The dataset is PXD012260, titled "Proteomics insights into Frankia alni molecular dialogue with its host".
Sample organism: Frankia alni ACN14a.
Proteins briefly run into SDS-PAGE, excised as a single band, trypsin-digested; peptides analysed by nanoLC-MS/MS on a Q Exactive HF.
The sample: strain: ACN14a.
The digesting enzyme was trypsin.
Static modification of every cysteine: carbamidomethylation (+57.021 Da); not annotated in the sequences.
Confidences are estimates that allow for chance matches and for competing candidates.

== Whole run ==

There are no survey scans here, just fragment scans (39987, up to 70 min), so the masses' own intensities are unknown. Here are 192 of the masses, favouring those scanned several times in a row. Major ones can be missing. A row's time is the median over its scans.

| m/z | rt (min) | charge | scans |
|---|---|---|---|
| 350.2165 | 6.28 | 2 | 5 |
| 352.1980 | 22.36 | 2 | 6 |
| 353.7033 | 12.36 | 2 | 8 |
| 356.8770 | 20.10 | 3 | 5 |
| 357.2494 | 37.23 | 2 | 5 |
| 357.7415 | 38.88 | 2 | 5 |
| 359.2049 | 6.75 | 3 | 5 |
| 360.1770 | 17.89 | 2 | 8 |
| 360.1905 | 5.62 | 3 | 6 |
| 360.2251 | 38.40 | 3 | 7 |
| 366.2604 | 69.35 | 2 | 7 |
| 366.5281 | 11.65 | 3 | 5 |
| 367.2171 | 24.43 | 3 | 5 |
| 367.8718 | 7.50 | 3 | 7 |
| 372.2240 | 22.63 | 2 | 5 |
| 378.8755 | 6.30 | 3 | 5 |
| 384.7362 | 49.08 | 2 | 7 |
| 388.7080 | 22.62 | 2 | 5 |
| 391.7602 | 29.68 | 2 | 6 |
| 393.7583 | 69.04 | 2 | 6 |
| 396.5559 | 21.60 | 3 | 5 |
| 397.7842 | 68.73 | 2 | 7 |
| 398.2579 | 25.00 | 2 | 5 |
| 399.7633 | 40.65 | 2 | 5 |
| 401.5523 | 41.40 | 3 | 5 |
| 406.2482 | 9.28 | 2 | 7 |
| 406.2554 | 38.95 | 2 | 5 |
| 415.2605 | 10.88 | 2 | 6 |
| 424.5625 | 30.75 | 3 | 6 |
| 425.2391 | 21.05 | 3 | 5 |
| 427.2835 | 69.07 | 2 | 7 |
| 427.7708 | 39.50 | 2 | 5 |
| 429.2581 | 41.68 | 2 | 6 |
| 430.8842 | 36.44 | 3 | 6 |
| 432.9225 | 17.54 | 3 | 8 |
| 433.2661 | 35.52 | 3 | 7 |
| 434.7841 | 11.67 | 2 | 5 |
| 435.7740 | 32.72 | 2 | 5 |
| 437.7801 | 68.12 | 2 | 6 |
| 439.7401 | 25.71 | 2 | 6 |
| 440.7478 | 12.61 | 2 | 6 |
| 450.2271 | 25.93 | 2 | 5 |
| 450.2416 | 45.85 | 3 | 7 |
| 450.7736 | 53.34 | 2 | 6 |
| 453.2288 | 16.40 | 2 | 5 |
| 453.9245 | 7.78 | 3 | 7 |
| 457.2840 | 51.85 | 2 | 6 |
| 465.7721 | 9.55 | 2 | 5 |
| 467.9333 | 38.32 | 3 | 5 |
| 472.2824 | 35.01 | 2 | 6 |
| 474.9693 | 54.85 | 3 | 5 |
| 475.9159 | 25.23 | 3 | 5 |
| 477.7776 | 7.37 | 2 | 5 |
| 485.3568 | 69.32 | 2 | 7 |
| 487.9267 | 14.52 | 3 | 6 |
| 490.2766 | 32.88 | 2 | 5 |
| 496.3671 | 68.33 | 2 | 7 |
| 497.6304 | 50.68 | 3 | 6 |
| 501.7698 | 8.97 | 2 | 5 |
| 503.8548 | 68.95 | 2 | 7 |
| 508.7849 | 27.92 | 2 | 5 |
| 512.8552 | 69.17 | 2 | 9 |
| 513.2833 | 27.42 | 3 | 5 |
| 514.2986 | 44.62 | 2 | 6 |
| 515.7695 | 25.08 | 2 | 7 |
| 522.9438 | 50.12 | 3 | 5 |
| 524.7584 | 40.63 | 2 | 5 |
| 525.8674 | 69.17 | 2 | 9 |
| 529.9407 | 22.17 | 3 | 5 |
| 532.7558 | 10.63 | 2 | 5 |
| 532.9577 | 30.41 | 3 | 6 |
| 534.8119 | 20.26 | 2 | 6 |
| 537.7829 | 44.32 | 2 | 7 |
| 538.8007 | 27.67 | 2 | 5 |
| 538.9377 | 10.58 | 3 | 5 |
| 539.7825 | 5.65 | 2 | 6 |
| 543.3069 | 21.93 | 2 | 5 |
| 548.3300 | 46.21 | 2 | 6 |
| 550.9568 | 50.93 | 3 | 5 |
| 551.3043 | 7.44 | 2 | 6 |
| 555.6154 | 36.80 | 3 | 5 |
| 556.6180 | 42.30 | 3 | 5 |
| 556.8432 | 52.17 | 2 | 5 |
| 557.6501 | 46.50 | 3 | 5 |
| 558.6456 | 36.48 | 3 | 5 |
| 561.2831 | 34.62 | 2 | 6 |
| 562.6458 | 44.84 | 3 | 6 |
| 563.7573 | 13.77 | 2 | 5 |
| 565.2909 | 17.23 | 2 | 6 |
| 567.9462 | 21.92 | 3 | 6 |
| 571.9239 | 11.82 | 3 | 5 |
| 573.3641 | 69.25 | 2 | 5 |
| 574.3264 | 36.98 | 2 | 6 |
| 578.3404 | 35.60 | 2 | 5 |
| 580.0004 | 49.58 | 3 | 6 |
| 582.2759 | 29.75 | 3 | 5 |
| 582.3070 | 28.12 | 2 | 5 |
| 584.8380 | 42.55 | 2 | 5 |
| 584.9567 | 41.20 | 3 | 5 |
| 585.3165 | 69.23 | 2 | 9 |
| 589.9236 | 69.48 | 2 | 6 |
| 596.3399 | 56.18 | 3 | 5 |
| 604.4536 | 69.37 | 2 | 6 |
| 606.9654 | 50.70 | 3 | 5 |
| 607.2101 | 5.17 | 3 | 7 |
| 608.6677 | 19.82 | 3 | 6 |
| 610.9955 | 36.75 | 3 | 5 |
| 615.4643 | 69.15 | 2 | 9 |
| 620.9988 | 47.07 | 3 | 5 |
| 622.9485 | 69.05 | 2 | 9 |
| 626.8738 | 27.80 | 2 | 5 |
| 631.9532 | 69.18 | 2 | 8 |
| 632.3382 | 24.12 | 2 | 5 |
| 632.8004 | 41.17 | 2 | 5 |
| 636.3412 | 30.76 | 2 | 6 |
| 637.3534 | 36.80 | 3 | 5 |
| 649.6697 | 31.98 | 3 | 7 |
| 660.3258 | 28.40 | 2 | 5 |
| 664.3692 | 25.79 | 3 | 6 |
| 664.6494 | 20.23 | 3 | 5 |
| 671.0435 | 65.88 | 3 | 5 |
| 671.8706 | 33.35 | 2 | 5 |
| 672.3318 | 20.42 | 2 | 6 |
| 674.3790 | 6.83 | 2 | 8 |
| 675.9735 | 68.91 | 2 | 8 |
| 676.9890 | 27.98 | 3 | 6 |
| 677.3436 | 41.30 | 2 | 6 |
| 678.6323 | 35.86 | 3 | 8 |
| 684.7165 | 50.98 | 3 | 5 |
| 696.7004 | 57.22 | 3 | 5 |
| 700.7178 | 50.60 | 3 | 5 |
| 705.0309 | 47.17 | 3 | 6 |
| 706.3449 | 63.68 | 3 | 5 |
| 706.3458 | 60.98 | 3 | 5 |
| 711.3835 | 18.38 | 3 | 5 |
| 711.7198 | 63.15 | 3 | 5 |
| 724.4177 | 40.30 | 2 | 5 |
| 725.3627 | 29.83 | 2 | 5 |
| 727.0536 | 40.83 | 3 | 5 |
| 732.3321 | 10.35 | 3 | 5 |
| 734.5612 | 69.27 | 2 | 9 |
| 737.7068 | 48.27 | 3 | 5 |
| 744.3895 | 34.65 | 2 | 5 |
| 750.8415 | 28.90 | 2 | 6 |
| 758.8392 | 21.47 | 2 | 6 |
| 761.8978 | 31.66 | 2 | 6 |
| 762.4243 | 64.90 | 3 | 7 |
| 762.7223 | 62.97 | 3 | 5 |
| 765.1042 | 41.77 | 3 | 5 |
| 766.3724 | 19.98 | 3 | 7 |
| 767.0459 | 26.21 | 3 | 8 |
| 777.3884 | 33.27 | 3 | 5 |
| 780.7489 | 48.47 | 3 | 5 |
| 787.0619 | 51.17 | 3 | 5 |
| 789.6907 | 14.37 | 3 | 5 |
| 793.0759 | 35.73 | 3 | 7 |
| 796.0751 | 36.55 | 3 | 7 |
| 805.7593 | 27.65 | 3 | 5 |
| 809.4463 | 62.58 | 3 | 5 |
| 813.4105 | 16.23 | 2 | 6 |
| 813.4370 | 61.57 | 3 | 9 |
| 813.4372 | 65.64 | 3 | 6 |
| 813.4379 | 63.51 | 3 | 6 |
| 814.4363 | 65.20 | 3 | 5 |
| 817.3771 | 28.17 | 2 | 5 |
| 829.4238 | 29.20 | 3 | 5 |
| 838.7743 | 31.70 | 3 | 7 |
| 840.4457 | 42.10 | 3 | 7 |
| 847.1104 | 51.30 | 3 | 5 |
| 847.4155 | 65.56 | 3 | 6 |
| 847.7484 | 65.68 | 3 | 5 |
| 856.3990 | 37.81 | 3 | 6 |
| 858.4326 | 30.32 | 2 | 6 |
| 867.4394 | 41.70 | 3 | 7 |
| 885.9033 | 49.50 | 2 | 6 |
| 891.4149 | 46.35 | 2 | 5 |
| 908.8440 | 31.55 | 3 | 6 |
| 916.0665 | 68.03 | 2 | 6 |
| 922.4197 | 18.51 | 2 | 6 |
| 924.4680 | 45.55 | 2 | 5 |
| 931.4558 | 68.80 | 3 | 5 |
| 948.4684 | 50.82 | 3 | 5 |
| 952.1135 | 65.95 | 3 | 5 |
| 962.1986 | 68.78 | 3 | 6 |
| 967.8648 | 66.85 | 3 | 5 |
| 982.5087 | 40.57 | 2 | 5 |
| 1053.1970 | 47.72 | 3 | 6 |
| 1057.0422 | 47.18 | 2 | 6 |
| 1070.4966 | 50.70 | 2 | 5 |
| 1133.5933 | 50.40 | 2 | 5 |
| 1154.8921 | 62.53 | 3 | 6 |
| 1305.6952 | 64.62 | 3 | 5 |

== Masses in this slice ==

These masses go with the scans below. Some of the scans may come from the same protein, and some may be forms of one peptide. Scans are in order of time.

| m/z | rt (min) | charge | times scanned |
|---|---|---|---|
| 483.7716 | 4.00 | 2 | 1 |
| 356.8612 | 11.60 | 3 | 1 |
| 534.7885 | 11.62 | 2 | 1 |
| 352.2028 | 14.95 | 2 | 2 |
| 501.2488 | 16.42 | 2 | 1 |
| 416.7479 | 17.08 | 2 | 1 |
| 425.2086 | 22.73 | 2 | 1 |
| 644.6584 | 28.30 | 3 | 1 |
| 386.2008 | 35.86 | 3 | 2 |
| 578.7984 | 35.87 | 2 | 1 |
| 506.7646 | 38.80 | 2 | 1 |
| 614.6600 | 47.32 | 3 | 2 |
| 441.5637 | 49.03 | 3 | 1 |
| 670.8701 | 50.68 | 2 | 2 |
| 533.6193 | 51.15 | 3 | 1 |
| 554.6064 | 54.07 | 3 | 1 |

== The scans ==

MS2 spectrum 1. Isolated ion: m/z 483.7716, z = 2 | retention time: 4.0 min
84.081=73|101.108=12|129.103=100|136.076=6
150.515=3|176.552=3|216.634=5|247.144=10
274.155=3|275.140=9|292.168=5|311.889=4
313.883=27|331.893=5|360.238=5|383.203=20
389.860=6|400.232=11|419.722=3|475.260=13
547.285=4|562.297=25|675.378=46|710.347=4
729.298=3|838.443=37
Assignment: KYISDRGK
Estimated confidence: 99%
Could also be: none close
Assignments:
y3: 360.238
y4: 475.260
y5: 562.297
y6: 675.378
y7: 838.443
y7 2+: 419.722
b2: 292.168
y1-H2O: 129.103
b2-H2O: 274.155
b2-NH3: 275.140
a1: 101.108
Imm-K-NH3: 84.081
Imm-Y: 136.076

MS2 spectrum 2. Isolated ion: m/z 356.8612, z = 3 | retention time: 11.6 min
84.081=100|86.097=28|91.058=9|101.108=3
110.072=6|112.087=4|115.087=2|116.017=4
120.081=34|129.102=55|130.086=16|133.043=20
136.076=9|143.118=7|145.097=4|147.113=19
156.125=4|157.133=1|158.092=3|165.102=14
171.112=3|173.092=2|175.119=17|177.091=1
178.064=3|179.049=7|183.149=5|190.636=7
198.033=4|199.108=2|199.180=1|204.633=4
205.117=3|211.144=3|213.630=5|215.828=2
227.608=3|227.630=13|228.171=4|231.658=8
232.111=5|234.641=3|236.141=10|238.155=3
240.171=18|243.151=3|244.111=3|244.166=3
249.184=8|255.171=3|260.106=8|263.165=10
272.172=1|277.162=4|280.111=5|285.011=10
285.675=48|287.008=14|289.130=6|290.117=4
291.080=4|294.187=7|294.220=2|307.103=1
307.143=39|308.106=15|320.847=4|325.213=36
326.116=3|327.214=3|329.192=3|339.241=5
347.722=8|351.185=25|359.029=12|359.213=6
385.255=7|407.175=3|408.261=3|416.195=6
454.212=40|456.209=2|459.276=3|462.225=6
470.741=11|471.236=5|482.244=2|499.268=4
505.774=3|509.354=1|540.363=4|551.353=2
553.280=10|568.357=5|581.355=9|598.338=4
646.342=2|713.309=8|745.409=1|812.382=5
Assignment: KKVCVFCK
Estimated confidence: 99%
Could also be: none close
Assignments:
y1: 147.113
y2: 307.143
y3: 454.212
y3 2+: 227.608
y4: 553.280
y5: 713.309
y6: 812.382
y7 2+: 470.741
b2 2+: 129.102
y1-NH3: 130.086
y2-NH3: 290.117
y7-NH3 2+: 462.225
b2-NH3: 240.171
b3-NH3: 339.241
b4-NH3: 499.268
b5-NH3: 598.338
b6-NH3: 745.409
a1: 101.108
parent-NH3 3+: 351.185
internal-CVF: 407.175
Imm-K-NH3: 84.081
Imm-F: 120.081
Imm-C(cam): 133.043

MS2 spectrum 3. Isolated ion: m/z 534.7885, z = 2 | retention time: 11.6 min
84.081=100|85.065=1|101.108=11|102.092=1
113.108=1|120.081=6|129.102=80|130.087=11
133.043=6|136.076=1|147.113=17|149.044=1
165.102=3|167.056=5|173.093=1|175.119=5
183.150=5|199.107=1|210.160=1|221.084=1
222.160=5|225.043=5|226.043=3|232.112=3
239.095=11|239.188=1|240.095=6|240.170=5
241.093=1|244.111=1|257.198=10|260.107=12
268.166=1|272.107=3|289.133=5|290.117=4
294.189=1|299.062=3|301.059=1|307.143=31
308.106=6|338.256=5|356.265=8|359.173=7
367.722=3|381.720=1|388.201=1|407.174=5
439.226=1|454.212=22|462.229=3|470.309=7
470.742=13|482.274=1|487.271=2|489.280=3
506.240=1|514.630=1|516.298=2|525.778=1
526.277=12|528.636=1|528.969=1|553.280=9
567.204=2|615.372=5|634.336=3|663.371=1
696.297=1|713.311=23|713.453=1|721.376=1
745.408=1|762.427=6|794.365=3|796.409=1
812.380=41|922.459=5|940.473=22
The same neutral mass as scan 2, in a different charge state and at about the same time. The peaks in common include that scan's y1, y2, y3, y4, y5, y6 and y7 2+.
Assignment: KKVCVFCK
Estimated confidence: 99%
Could also be: none close
Assignments:
y1: 147.113
y2: 307.143
y3: 454.212
y4: 553.280
y5: 713.311
y6: 812.380
y7: 940.473
y7 2+: 470.742
b2: 257.198
b3: 356.265
b4: 516.298
b6: 762.427
b6 2+: 381.720
b7: 922.459
y1-H2O: 129.102
y1-NH3: 130.087
y2-H2O: 289.133
y2-NH3: 290.117
y7-NH3 2+: 462.229
b2-H2O: 239.188
b2-NH3: 240.170
b3-H2O: 338.256
b6-NH3: 745.408
a1: 101.108
parent-H2O 2+: 525.778
parent-NH3 2+: 526.277
internal-VC-CO: 232.112
internal-VC: 260.107
internal-FC: 308.106
internal-VCV: 359.173
internal-KVC: 388.201
internal-CVF: 407.174
internal-KVCV: 487.271
internal-VCVF: 506.240
internal-CVFC: 567.204
Imm-K-NH3: 84.081
Imm-F: 120.081
Imm-C(cam): 133.043

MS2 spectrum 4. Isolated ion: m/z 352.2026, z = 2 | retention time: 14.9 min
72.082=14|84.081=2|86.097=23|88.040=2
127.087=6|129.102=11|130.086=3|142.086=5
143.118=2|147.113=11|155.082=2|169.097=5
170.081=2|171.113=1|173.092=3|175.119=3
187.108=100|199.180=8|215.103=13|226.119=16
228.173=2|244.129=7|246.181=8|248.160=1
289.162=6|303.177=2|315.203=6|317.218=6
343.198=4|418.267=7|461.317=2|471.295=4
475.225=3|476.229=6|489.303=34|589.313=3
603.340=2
Assignment: DVATAVK
Estimated confidence: 99%
Could also be: none close
Assignments:
y1: 147.113
y2: 246.181
y3: 317.218
y4: 418.267
y5: 489.303
b2: 215.103
y1-H2O: 129.102
y1-NH3: 130.086
y2-H2O: 228.173
y5-H2O: 471.295
a1: 88.040
a2: 187.108
parent-H2O 2+: 343.198
internal-VA-CO: 143.118
internal-AT-H2O: 155.082
internal-VA: 171.113
internal-AT: 173.092
internal-ATA-H2O: 226.119
internal-ATA: 244.129
Imm-V: 72.082
Imm-K-NH3: 84.081

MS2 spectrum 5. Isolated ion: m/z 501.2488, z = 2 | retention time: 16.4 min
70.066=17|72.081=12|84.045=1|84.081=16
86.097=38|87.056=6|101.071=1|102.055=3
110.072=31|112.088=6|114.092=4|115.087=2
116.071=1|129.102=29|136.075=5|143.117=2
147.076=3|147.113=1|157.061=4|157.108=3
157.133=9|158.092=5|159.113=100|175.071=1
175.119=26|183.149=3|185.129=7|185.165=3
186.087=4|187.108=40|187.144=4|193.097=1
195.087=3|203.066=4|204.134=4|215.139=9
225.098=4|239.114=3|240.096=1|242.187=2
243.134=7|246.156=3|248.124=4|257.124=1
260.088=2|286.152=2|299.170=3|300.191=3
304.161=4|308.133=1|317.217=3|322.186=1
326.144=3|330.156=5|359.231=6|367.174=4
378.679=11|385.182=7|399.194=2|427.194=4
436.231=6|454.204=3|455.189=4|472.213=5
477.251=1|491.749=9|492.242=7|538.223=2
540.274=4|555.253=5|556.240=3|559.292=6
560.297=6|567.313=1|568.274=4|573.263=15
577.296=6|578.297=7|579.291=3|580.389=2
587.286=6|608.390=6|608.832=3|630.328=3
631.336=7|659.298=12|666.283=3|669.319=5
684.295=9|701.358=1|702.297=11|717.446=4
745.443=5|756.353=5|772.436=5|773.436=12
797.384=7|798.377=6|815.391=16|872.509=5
Assignment: SVLETSHTQ
Estimated confidence: 99%
Could also be: none close
Assignments:
y1: 147.076
y2: 248.124
y3: 385.182
y4: 472.213
y5: 573.263
y6: 702.297
y7: 815.391
b2: 187.108
b3: 300.191
y3-H2O: 367.174
y4-H2O: 454.204
y4-NH3: 455.189
y5-H2O: 555.253
y5-NH3: 556.240
y6-H2O: 684.295
y7-H2O: 797.384
y7-H2O 2+: 399.194
a2: 159.113
parent-H2O 2+: 492.242
internal-LE-CO: 215.139
internal-SH: 225.098
internal-HT: 239.114
internal-LE: 243.134
internal-TSH-H2O: 308.133
internal-TSH: 326.144
internal-TSHT: 427.194
Imm-V: 72.081
Imm-E-H2O: 84.045
Imm-L/I: 86.097
Imm-Q: 101.071
Imm-E: 102.055
Imm-H: 110.072

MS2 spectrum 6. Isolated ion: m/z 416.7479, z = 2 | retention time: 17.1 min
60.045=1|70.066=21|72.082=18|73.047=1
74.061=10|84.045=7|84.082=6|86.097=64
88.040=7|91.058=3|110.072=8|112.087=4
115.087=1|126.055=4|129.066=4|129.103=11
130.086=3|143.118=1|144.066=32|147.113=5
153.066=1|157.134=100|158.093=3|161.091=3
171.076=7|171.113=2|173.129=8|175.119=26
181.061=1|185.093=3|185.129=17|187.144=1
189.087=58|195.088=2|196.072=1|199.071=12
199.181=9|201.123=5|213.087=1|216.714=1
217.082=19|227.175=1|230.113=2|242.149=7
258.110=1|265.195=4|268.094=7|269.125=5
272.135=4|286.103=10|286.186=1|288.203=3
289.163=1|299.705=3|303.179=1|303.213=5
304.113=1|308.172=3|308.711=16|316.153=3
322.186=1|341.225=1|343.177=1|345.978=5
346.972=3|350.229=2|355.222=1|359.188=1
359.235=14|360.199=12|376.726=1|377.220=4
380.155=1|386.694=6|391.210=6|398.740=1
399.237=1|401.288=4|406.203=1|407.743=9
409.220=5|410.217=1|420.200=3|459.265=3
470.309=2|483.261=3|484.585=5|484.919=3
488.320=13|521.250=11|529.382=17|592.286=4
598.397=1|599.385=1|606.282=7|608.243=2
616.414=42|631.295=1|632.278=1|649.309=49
Assignment: DTSLLRK
Estimated confidence: 98%
Could also be: none close
Assignments:
y1: 147.113
y2: 303.213
y4: 529.382
y4 2+: 265.195
y5: 616.414
y5 2+: 308.711
y6 2+: 359.235
b2: 217.082
b3: 304.113
y1-H2O: 129.103
y1-NH3: 130.086
y2-NH3: 286.186
y5-NH3: 599.385
y5-H2O 2+: 299.705
y6-H2O 2+: 350.229
b2-H2O: 199.071
b3-H2O: 286.103
a1: 88.040
a2: 189.087
parent-H2O 2+: 407.743
internal-SLLR: 470.309
Imm-S: 60.045
Imm-T: 74.061
Imm-K-NH3: 84.082
Imm-L/I: 86.097
Imm-R-NH3: 112.087

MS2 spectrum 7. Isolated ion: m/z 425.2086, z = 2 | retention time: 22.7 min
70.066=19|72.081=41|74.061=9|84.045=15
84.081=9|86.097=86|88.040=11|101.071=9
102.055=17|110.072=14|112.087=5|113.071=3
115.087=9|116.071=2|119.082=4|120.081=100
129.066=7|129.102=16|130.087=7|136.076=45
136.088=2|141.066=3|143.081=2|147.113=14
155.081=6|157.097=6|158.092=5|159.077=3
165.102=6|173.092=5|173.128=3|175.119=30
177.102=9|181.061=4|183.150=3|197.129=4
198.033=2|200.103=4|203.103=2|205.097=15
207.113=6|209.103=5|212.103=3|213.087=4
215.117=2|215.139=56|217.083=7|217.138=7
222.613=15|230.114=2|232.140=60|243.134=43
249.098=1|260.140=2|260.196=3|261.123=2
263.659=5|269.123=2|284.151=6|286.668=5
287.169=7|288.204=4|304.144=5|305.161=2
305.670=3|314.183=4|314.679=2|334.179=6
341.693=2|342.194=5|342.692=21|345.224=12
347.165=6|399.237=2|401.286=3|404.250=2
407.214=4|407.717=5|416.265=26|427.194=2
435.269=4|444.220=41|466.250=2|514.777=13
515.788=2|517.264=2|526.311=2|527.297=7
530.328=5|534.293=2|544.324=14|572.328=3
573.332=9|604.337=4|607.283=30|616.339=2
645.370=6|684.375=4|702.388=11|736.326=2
Assignment: LEYPDGR
Estimated confidence: 99%
Could also be: none close
Assignments:
y1: 175.119
y2: 232.140
y3: 347.165
y4: 444.220
y4 2+: 222.613
y5: 607.283
y5 2+: 304.144
y6: 736.326
b2: 243.134
y1-NH3: 158.092
y4-NH3: 427.194
a2: 215.139
internal-PD: 213.087
internal-YP: 261.123
Imm-P: 70.066
Imm-E-H2O: 84.045
Imm-L/I: 86.097
Imm-D: 88.040
Imm-E: 102.055
Imm-R-NH3: 112.087
Imm-Y: 136.076
Likely also present: FGTQAGLR [z=2] - b2 205.097, y2 288.204, y3 345.224, y5 544.324, y6 645.370, y7 702.388

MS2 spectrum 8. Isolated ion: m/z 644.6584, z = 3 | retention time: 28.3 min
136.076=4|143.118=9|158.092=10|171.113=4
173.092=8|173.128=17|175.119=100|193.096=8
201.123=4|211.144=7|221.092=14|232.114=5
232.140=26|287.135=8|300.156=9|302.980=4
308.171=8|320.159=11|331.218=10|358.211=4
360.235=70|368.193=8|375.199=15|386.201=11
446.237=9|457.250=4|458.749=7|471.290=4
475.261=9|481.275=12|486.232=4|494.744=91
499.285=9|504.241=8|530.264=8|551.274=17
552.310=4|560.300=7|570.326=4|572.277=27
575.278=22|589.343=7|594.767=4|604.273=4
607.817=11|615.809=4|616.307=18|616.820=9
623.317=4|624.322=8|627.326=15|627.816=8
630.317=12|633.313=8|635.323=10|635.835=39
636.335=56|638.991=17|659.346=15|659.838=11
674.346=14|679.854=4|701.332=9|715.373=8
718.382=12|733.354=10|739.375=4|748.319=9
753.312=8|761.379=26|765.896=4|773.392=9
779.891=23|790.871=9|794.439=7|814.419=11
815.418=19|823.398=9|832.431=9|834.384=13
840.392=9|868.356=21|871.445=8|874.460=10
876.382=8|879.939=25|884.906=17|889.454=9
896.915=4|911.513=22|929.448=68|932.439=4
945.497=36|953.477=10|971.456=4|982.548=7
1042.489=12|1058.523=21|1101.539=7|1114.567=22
Assignment: no peptide assigned

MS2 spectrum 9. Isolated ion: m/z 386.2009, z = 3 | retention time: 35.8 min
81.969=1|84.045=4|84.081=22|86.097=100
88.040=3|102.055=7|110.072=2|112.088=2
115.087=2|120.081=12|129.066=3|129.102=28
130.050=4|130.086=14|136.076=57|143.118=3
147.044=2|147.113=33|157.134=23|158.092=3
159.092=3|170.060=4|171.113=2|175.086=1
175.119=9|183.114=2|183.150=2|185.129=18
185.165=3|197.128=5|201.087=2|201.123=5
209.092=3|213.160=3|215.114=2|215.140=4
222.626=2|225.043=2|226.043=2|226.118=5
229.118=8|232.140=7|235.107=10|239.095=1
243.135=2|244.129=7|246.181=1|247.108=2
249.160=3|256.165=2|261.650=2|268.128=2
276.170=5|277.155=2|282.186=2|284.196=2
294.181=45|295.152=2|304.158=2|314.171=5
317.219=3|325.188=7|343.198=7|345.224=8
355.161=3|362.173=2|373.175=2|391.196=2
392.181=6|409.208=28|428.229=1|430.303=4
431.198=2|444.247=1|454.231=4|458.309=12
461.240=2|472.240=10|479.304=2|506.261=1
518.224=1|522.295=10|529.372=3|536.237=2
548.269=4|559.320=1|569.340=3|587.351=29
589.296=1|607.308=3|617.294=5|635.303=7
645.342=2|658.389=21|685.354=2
Assignment: DKVEYIDFK
Estimated confidence: 99%
Could also be: none close
Assignments:
y1: 147.113
y2: 294.181
y3: 409.208
y4: 522.295
y4 2+: 261.650
y5: 685.354
b2: 244.129
b3: 343.198
b4: 472.240
b5: 635.303
y1-H2O: 129.102
y1-NH3: 130.086
y2-H2O: 276.170
y2-NH3: 277.155
y3-H2O: 391.196
y3-NH3: 392.181
b2-H2O: 226.118
b3-H2O: 325.188
b4-H2O: 454.231
b5-H2O: 617.294
a1: 88.040
a4: 444.247
a5: 607.308
internal-VE-CO: 201.123
internal-VE: 229.118
Imm-E-H2O: 84.045
Imm-K-NH3: 84.081
Imm-L/I: 86.097
Imm-E: 102.055
Imm-F: 120.081
Imm-Y: 136.076

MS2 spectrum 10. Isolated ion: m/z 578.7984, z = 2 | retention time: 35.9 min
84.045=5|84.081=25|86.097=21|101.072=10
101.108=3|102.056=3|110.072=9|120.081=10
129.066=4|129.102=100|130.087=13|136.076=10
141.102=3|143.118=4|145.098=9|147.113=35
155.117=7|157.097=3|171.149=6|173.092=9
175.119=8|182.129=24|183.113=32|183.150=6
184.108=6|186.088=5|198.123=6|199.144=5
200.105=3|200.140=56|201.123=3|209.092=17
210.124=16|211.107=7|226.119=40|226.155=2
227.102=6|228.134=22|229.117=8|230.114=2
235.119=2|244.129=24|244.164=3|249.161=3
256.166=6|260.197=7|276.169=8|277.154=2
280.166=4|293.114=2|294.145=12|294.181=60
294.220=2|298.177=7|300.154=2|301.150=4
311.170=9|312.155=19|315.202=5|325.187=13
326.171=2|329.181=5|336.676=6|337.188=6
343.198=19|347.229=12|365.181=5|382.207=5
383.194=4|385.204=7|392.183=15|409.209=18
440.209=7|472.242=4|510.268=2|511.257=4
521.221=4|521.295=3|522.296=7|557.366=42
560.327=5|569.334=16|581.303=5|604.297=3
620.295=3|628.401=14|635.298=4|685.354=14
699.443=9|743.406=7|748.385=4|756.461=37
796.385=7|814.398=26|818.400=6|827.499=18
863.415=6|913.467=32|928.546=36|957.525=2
The same neutral mass as scan 9, at another charge and at about the same time. Recurring here: scan 9's b3, b4, b5, y1, y2, y3, y4 and y5.
Assignment: DKVEYIDFK
Estimated confidence: 99%
Could also be: none close
Assignments:
y1: 147.113
y2: 294.181
y3: 409.209
y4: 522.296
y5: 685.354
y6: 814.398
y7: 913.467
b2: 244.129
b3: 343.198
b4: 472.242
b5: 635.298
b6: 748.385
b7: 863.415
y1-H2O: 129.102
y1-NH3: 130.087
y2-H2O: 276.169
y2-NH3: 277.154
y3-NH3: 392.183
y6-H2O: 796.385
b2-H2O: 226.119
b2-NH3: 227.102
b3-H2O: 325.187
b3-NH3: 326.171
a3: 315.202
internal-EYID: 521.221
Imm-E-H2O: 84.045
Imm-K-NH3: 84.081
Imm-L/I: 86.097
Imm-K: 101.108
Imm-E: 102.056
Imm-F: 120.081
Imm-Y: 136.076
Likely also present: QVTAGAAPLSLK [z=2] - b2 228.134, y2 260.197, b3 329.181, y3 347.229, y5 557.366, y6 628.401, y7 699.443, y8 756.461, y9 827.499, y10 928.546

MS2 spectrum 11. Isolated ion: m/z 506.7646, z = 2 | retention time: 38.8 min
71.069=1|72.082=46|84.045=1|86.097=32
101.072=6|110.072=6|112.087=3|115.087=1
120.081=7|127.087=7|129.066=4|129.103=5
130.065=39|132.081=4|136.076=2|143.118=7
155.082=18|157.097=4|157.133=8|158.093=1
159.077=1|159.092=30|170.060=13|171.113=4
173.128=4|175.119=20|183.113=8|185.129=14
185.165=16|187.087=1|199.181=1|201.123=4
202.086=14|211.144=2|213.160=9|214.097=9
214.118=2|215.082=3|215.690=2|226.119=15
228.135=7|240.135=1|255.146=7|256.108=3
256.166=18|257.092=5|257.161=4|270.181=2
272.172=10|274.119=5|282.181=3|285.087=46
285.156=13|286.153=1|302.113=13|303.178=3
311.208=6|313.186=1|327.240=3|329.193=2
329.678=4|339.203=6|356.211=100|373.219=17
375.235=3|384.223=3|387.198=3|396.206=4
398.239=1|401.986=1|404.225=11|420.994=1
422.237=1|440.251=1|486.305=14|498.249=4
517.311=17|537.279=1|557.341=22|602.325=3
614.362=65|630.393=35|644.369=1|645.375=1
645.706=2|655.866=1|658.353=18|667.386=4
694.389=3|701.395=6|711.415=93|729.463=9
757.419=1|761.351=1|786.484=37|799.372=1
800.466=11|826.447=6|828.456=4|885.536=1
Assignment: WDPGAITPR
Estimated confidence: 99%
Could also be: none close
Assignments:
y1: 175.119
y2: 272.172
y3: 373.219
y4: 486.305
y5: 557.341
y6: 614.362
y7: 711.415
y7 2+: 356.211
y8: 826.447
b2: 302.113
y1-NH3: 158.093
y2-NH3: 255.146
y7-NH3: 694.389
a2: 274.119
parent-NH3 2+: 498.249
internal-GA-CO: 101.072
internal-PG-CO: 127.087
internal-GA: 129.066
internal-PG: 155.082
internal-AI-CO: 157.133
internal-AI: 185.129
internal-PGA: 226.119
internal-PGAI: 339.203
internal-PGAIT: 440.251
Imm-L/I: 86.097
Imm-R-NH3: 112.087
Imm-W: 159.092

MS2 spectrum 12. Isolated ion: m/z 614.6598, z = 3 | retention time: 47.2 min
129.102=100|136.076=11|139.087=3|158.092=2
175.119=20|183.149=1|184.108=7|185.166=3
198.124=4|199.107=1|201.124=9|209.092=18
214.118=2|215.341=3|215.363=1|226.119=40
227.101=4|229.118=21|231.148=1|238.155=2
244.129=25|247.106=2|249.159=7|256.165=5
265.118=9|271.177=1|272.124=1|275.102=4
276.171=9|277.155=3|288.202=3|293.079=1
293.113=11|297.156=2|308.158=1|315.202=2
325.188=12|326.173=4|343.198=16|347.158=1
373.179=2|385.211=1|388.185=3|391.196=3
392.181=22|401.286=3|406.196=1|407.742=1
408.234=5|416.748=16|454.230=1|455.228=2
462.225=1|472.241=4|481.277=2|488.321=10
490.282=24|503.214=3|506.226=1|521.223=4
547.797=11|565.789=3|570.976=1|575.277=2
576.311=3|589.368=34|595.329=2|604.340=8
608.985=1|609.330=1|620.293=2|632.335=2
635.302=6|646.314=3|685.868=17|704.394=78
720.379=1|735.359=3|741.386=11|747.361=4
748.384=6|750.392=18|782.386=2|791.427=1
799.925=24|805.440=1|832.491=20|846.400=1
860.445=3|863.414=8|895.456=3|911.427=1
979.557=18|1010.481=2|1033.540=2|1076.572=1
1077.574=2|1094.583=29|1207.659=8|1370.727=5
Compared with scan 10, this peptide measures about 685.38 Da heavier. Recurring here: that scan's b2, b3, b4, b5, b6 and b7. Moved by the same mass: that scan's y1 to 832.491 (y7 here), y2 to 979.557 (y8 here), y3 to 1094.583 (y9 here), y4 to 1207.659 (y10 here), y5 to 1370.727 (y11 here).
Assignment: DKVEYIDFKDTSLLR
Estimated confidence: 99%
Could also be: none close
Assignments:
y1: 175.119
y2: 288.202
y3: 401.286
y4: 488.321
y5: 589.368
y6: 704.394
y7: 832.491
y7 2+: 416.748
y8: 979.557
y8 2+: 490.282
y9: 1094.583
y9 2+: 547.797
y10: 1207.659
y10 2+: 604.340
y11: 1370.727
y11 2+: 685.868
y12 2+: 750.392
y13 2+: 799.925
b2: 244.129
b3: 343.198
b4: 472.241
b5: 635.302
b6: 748.384
b7: 863.414
b8: 1010.481
y1-NH3: 158.092
y2-NH3: 271.177
y7-H2O 2+: 407.742
y7-NH3 2+: 408.234
y8-H2O 2+: 481.277
y9-H2O: 1076.572
y10-H2O 2+: 595.329
y12-H2O 2+: 741.386
b2-H2O: 226.119
b2-NH3: 227.101
b3-H2O: 325.188
b3-NH3: 326.173
b4-H2O: 454.230
a3: 315.202
parent-NH3 3+: 608.985
internal-SL: 201.124
internal-VE: 229.118
internal-YI-CO: 249.159
internal-EY-CO: 265.118
internal-EY-H2O: 275.102
internal-FK: 276.171
internal-YI: 277.155
internal-EY: 293.113
internal-EYI-H2O: 388.185
internal-DFK: 391.196
internal-VEY: 392.181
internal-EYI: 406.196
internal-DFKD: 506.226
internal-EYID: 521.223
Imm-Y: 136.076
Likely also present: LVTEAAGAQAALTAAAEER [z=3] - y5 575.277, y6 646.314, y7 747.361, y8 860.445

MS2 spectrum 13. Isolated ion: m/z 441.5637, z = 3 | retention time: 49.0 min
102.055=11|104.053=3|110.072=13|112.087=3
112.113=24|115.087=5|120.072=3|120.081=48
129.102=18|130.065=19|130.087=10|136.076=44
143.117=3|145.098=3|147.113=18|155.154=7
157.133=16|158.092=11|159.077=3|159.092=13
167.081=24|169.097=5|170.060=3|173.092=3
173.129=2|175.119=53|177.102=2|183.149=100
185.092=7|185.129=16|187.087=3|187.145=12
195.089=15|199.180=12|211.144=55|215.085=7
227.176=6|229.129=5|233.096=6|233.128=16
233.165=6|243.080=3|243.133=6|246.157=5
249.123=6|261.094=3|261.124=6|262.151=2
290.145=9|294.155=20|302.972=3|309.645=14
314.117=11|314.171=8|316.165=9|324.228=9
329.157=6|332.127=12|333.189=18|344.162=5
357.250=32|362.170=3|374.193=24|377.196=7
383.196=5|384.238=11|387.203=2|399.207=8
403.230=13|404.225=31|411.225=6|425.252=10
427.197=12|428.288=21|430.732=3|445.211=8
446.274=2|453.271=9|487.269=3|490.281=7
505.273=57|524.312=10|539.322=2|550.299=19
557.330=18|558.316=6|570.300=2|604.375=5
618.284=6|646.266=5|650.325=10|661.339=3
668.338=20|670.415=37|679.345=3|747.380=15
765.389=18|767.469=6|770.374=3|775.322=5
Assignment: EMALLPYTASAR
Estimated confidence: 99%
Could also be: none close
Assignments:
y1: 175.119
y2: 246.157
y3: 333.189
y4: 404.225
y5: 505.273
y6: 668.338
y7: 765.389
y7 2+: 383.196
b2: 261.094
b3: 332.127
b4: 445.211
y1-NH3: 158.092
y2-NH3: 229.129
y3-NH3: 316.165
y4-NH3: 387.203
y6-H2O: 650.325
y7-H2O: 747.380
y7-H2O 2+: 374.193
y8-H2O 2+: 430.732
b2-H2O: 243.080
b3-H2O: 314.117
b4-H2O: 427.197
a1: 102.055
a2: 233.096
internal-LLP: 324.228
internal-PYT-H2O: 344.162
internal-PYT: 362.170
Imm-M: 104.053
Imm-R-NH3: 112.087
Imm-Y: 136.076
Likely also present: GDRMWEFLDR [z=3] - y2 290.145, b3 329.157, y3 403.230, y4 550.299, y5 679.345, b6 775.322

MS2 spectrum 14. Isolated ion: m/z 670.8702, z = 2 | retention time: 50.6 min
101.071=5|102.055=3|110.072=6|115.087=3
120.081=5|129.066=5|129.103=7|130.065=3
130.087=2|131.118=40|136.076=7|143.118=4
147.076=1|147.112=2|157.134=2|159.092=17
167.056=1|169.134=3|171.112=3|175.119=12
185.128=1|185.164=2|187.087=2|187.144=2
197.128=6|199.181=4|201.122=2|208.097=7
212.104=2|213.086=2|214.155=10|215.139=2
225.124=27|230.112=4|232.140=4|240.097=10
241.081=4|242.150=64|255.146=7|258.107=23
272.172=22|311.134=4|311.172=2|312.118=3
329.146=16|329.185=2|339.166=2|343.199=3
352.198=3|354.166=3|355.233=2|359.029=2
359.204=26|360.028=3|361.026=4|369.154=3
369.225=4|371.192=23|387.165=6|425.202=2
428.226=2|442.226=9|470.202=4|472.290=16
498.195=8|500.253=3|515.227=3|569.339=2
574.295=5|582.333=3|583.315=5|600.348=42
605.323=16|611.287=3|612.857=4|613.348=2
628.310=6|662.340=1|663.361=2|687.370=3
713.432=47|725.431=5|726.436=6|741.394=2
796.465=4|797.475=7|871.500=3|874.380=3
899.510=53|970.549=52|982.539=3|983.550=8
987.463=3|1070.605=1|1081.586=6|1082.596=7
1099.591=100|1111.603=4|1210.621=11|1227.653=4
Assignment: IQEAWIQLSPR
Estimated confidence: 99%
Could also be: none close
Assignments:
y1: 175.119
y2: 272.172
y3: 359.204
y4: 472.290
y5: 600.348
y6: 713.432
y7: 899.510
y8: 970.549
y9: 1099.591
y10: 1227.653
b2: 242.150
b3: 371.192
b4: 442.226
b5: 628.310
b6: 741.394
b8: 982.539
y2-NH3: 255.146
y5-H2O: 582.333
y5-NH3: 583.315
y9-H2O: 1081.586
y10-NH3: 1210.621
y10-H2O 2+: 605.323
b2-NH3: 225.124
b3-NH3: 354.166
b4-NH3: 425.202
b5-NH3: 611.287
a2: 214.155
a3: 343.199
internal-LS: 201.122
internal-QE-CO: 230.112
internal-QE-H2O: 240.097
internal-QE: 258.107
internal-QEA-H2O: 311.134
internal-QLS-H2O: 311.172
internal-QEA: 329.146
internal-QLS: 329.185
internal-IQL: 355.233
internal-EAW-H2O: 369.154
internal-EAW: 387.165
internal-EAWI: 500.253
internal-QEAW: 515.227
Imm-Q: 101.071
Imm-E: 102.055
Imm-W: 159.092
y9-H2O isotope: 1082.596

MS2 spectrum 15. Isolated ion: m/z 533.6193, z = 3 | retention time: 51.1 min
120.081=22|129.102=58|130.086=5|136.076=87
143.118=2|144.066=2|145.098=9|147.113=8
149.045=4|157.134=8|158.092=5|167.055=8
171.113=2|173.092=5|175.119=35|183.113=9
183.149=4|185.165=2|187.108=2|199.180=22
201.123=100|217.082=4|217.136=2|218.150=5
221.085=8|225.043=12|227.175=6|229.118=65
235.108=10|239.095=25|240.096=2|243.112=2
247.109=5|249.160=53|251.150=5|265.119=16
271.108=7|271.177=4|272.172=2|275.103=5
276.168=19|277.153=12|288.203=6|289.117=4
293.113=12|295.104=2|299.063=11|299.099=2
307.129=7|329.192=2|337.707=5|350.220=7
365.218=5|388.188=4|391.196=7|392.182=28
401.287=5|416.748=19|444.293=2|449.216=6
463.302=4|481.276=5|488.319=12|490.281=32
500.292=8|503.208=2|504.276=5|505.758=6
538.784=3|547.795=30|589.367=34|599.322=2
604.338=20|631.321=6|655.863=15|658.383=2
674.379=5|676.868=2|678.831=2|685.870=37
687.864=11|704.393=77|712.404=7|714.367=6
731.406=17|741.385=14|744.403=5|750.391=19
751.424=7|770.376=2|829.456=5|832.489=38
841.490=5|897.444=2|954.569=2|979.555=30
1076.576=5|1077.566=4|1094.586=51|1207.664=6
Compared with scan 12, this peptide measures about 243.12 Da lighter. Recurring here: scan 12's y8, y8 2+, y9, y9 2+, y10, y10 2+, y11 2+ and y12 2+. Shifted by that mass: scan 12's b4 to 229.118 (b2 here), b5 to 392.182 (b3 here).
Assignment: VEYIDFKDTSLLR
Estimated confidence: 99%
Could also be: none close
Assignments:
y1: 175.119
y2: 288.203
y3: 401.287
y4: 488.319
y5: 589.367
y6: 704.393
y7: 832.489
y7 2+: 416.748
y8: 979.555
y8 2+: 490.281
y9: 1094.586
y9 2+: 547.795
y10: 1207.664
y10 2+: 604.338
y11 2+: 685.870
y12 2+: 750.391
b2: 229.118
b3: 392.182
y1-NH3: 158.092
y2-NH3: 271.177
y8-H2O 2+: 481.276
y9-H2O: 1076.576
y9-NH3: 1077.566
y11-H2O 2+: 676.868
y12-H2O 2+: 741.385
a2: 201.123
internal-LL-CO: 199.180
internal-DT: 217.082
internal-LL: 227.175
internal-YI-CO: 249.160
internal-EY-CO: 265.119
internal-EY-H2O: 275.103
internal-FK: 276.168
internal-YI: 277.153
internal-EY: 293.113
internal-DFK: 391.196
Imm-F: 120.081
Imm-Y: 136.076

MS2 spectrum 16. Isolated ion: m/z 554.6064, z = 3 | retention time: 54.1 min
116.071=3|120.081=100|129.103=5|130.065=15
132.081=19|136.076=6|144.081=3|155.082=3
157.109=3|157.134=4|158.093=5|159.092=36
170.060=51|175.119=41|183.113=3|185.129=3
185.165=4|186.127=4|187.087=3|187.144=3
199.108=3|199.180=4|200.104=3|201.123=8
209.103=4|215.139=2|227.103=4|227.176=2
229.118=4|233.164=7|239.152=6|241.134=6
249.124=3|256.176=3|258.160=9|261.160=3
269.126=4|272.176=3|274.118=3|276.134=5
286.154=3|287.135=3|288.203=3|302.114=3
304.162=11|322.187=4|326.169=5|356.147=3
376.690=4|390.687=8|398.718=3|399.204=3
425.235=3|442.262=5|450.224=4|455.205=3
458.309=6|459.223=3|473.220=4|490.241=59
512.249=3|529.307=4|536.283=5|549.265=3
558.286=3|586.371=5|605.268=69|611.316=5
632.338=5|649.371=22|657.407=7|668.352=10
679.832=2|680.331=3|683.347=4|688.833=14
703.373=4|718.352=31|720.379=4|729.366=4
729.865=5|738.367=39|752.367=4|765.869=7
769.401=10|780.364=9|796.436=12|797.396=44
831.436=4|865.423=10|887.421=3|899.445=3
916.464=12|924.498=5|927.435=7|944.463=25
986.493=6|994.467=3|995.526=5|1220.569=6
Assignment: WVRPEEFLDWER
Estimated confidence: 99%
Could also be: none close
Assignments:
y1: 175.119
y2: 304.162
y3: 490.241
y4: 605.268
y5: 718.352
y6: 865.423
y7: 994.467
y9: 1220.569
y10 2+: 688.833
y11 2+: 738.367
b2: 286.154
b5: 668.352
b6: 797.396
b6 2+: 399.204
b7: 944.463
b10 2+: 679.832
y1-H2O: 157.109
y1-NH3: 158.093
y2-NH3: 287.135
y3-NH3: 473.220
y11-H2O 2+: 729.366
b5-NH3 2+: 326.169
b6-NH3: 780.364
b6-NH3 2+: 390.687
b7-NH3: 927.435
a2: 258.160
a6: 769.401
a7: 916.464
internal-PE-CO: 199.108
internal-LD-CO: 201.123
internal-PE: 227.103
internal-LD: 229.118
internal-FL-CO: 233.164
internal-VR: 256.176
internal-FL: 261.160
internal-DW-CO: 274.118
internal-DW: 302.114
internal-PEE: 356.147
internal-RPEE: 512.249
Imm-F: 120.081
Imm-W: 159.092
b10 2+ isotope: 680.331
y11-H2O 2+ isotope: 729.865

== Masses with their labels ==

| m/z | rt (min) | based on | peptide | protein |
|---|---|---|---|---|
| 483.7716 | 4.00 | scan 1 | KYISDRGK | rpsR2 |
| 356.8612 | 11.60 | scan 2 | KKVCVFCK | rpsR2 |
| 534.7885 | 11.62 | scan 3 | KKVCVFCK | rpsR2 |
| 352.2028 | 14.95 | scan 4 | DVATAVK | rpsR2 |
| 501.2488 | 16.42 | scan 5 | SVLETSHTQ | lipA |
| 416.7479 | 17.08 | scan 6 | DTSLLRK | rpsR2 |
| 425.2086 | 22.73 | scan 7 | LEYPDGR | ChrR-like cupin domain-containing protein (Q0RKD5) |
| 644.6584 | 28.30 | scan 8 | unassigned | - |
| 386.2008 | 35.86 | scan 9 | DKVEYIDFK | rpsR2 |
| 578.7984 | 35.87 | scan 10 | DKVEYIDFK | rpsR2 |
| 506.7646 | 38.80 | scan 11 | WDPGAITPR | ChrR-like cupin domain-containing protein (Q0RKD5) |
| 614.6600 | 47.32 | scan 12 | DKVEYIDFKDTSLLR | rpsR2 |
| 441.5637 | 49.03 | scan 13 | EMALLPYTASAR | rpsR2 |
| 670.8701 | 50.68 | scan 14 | IQEAWIQLSPR | ChrR-like cupin domain-containing protein (Q0RKD5) |
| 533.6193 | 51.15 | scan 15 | VEYIDFKDTSLLR | rpsR2 |
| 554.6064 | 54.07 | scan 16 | WVRPEEFLDWER | lipA |

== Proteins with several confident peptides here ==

- Scans 1, 2, 3, 4, 6, 9, 10, 12, 13 and 15: 8 peptides of Small ribosomal subunit protein bS18B (rpsR2, Q0RAR6). These scans cover residues 6-36, 52-58 and 62-73 of its 73 residues.
- Scans 5 and 16: 2 peptides of Lipoyl synthase (lipA, Q0RFE8). These scans cover residues 263-274 and 320-328 of its 328 residues.
- Scans 7, 11 and 14: 3 peptides of ChrR-like cupin domain-containing protein (FRAAL3379, Q0RKD5). These scans cover residues 21-27, 31-41 and 49-57 of its 155 residues.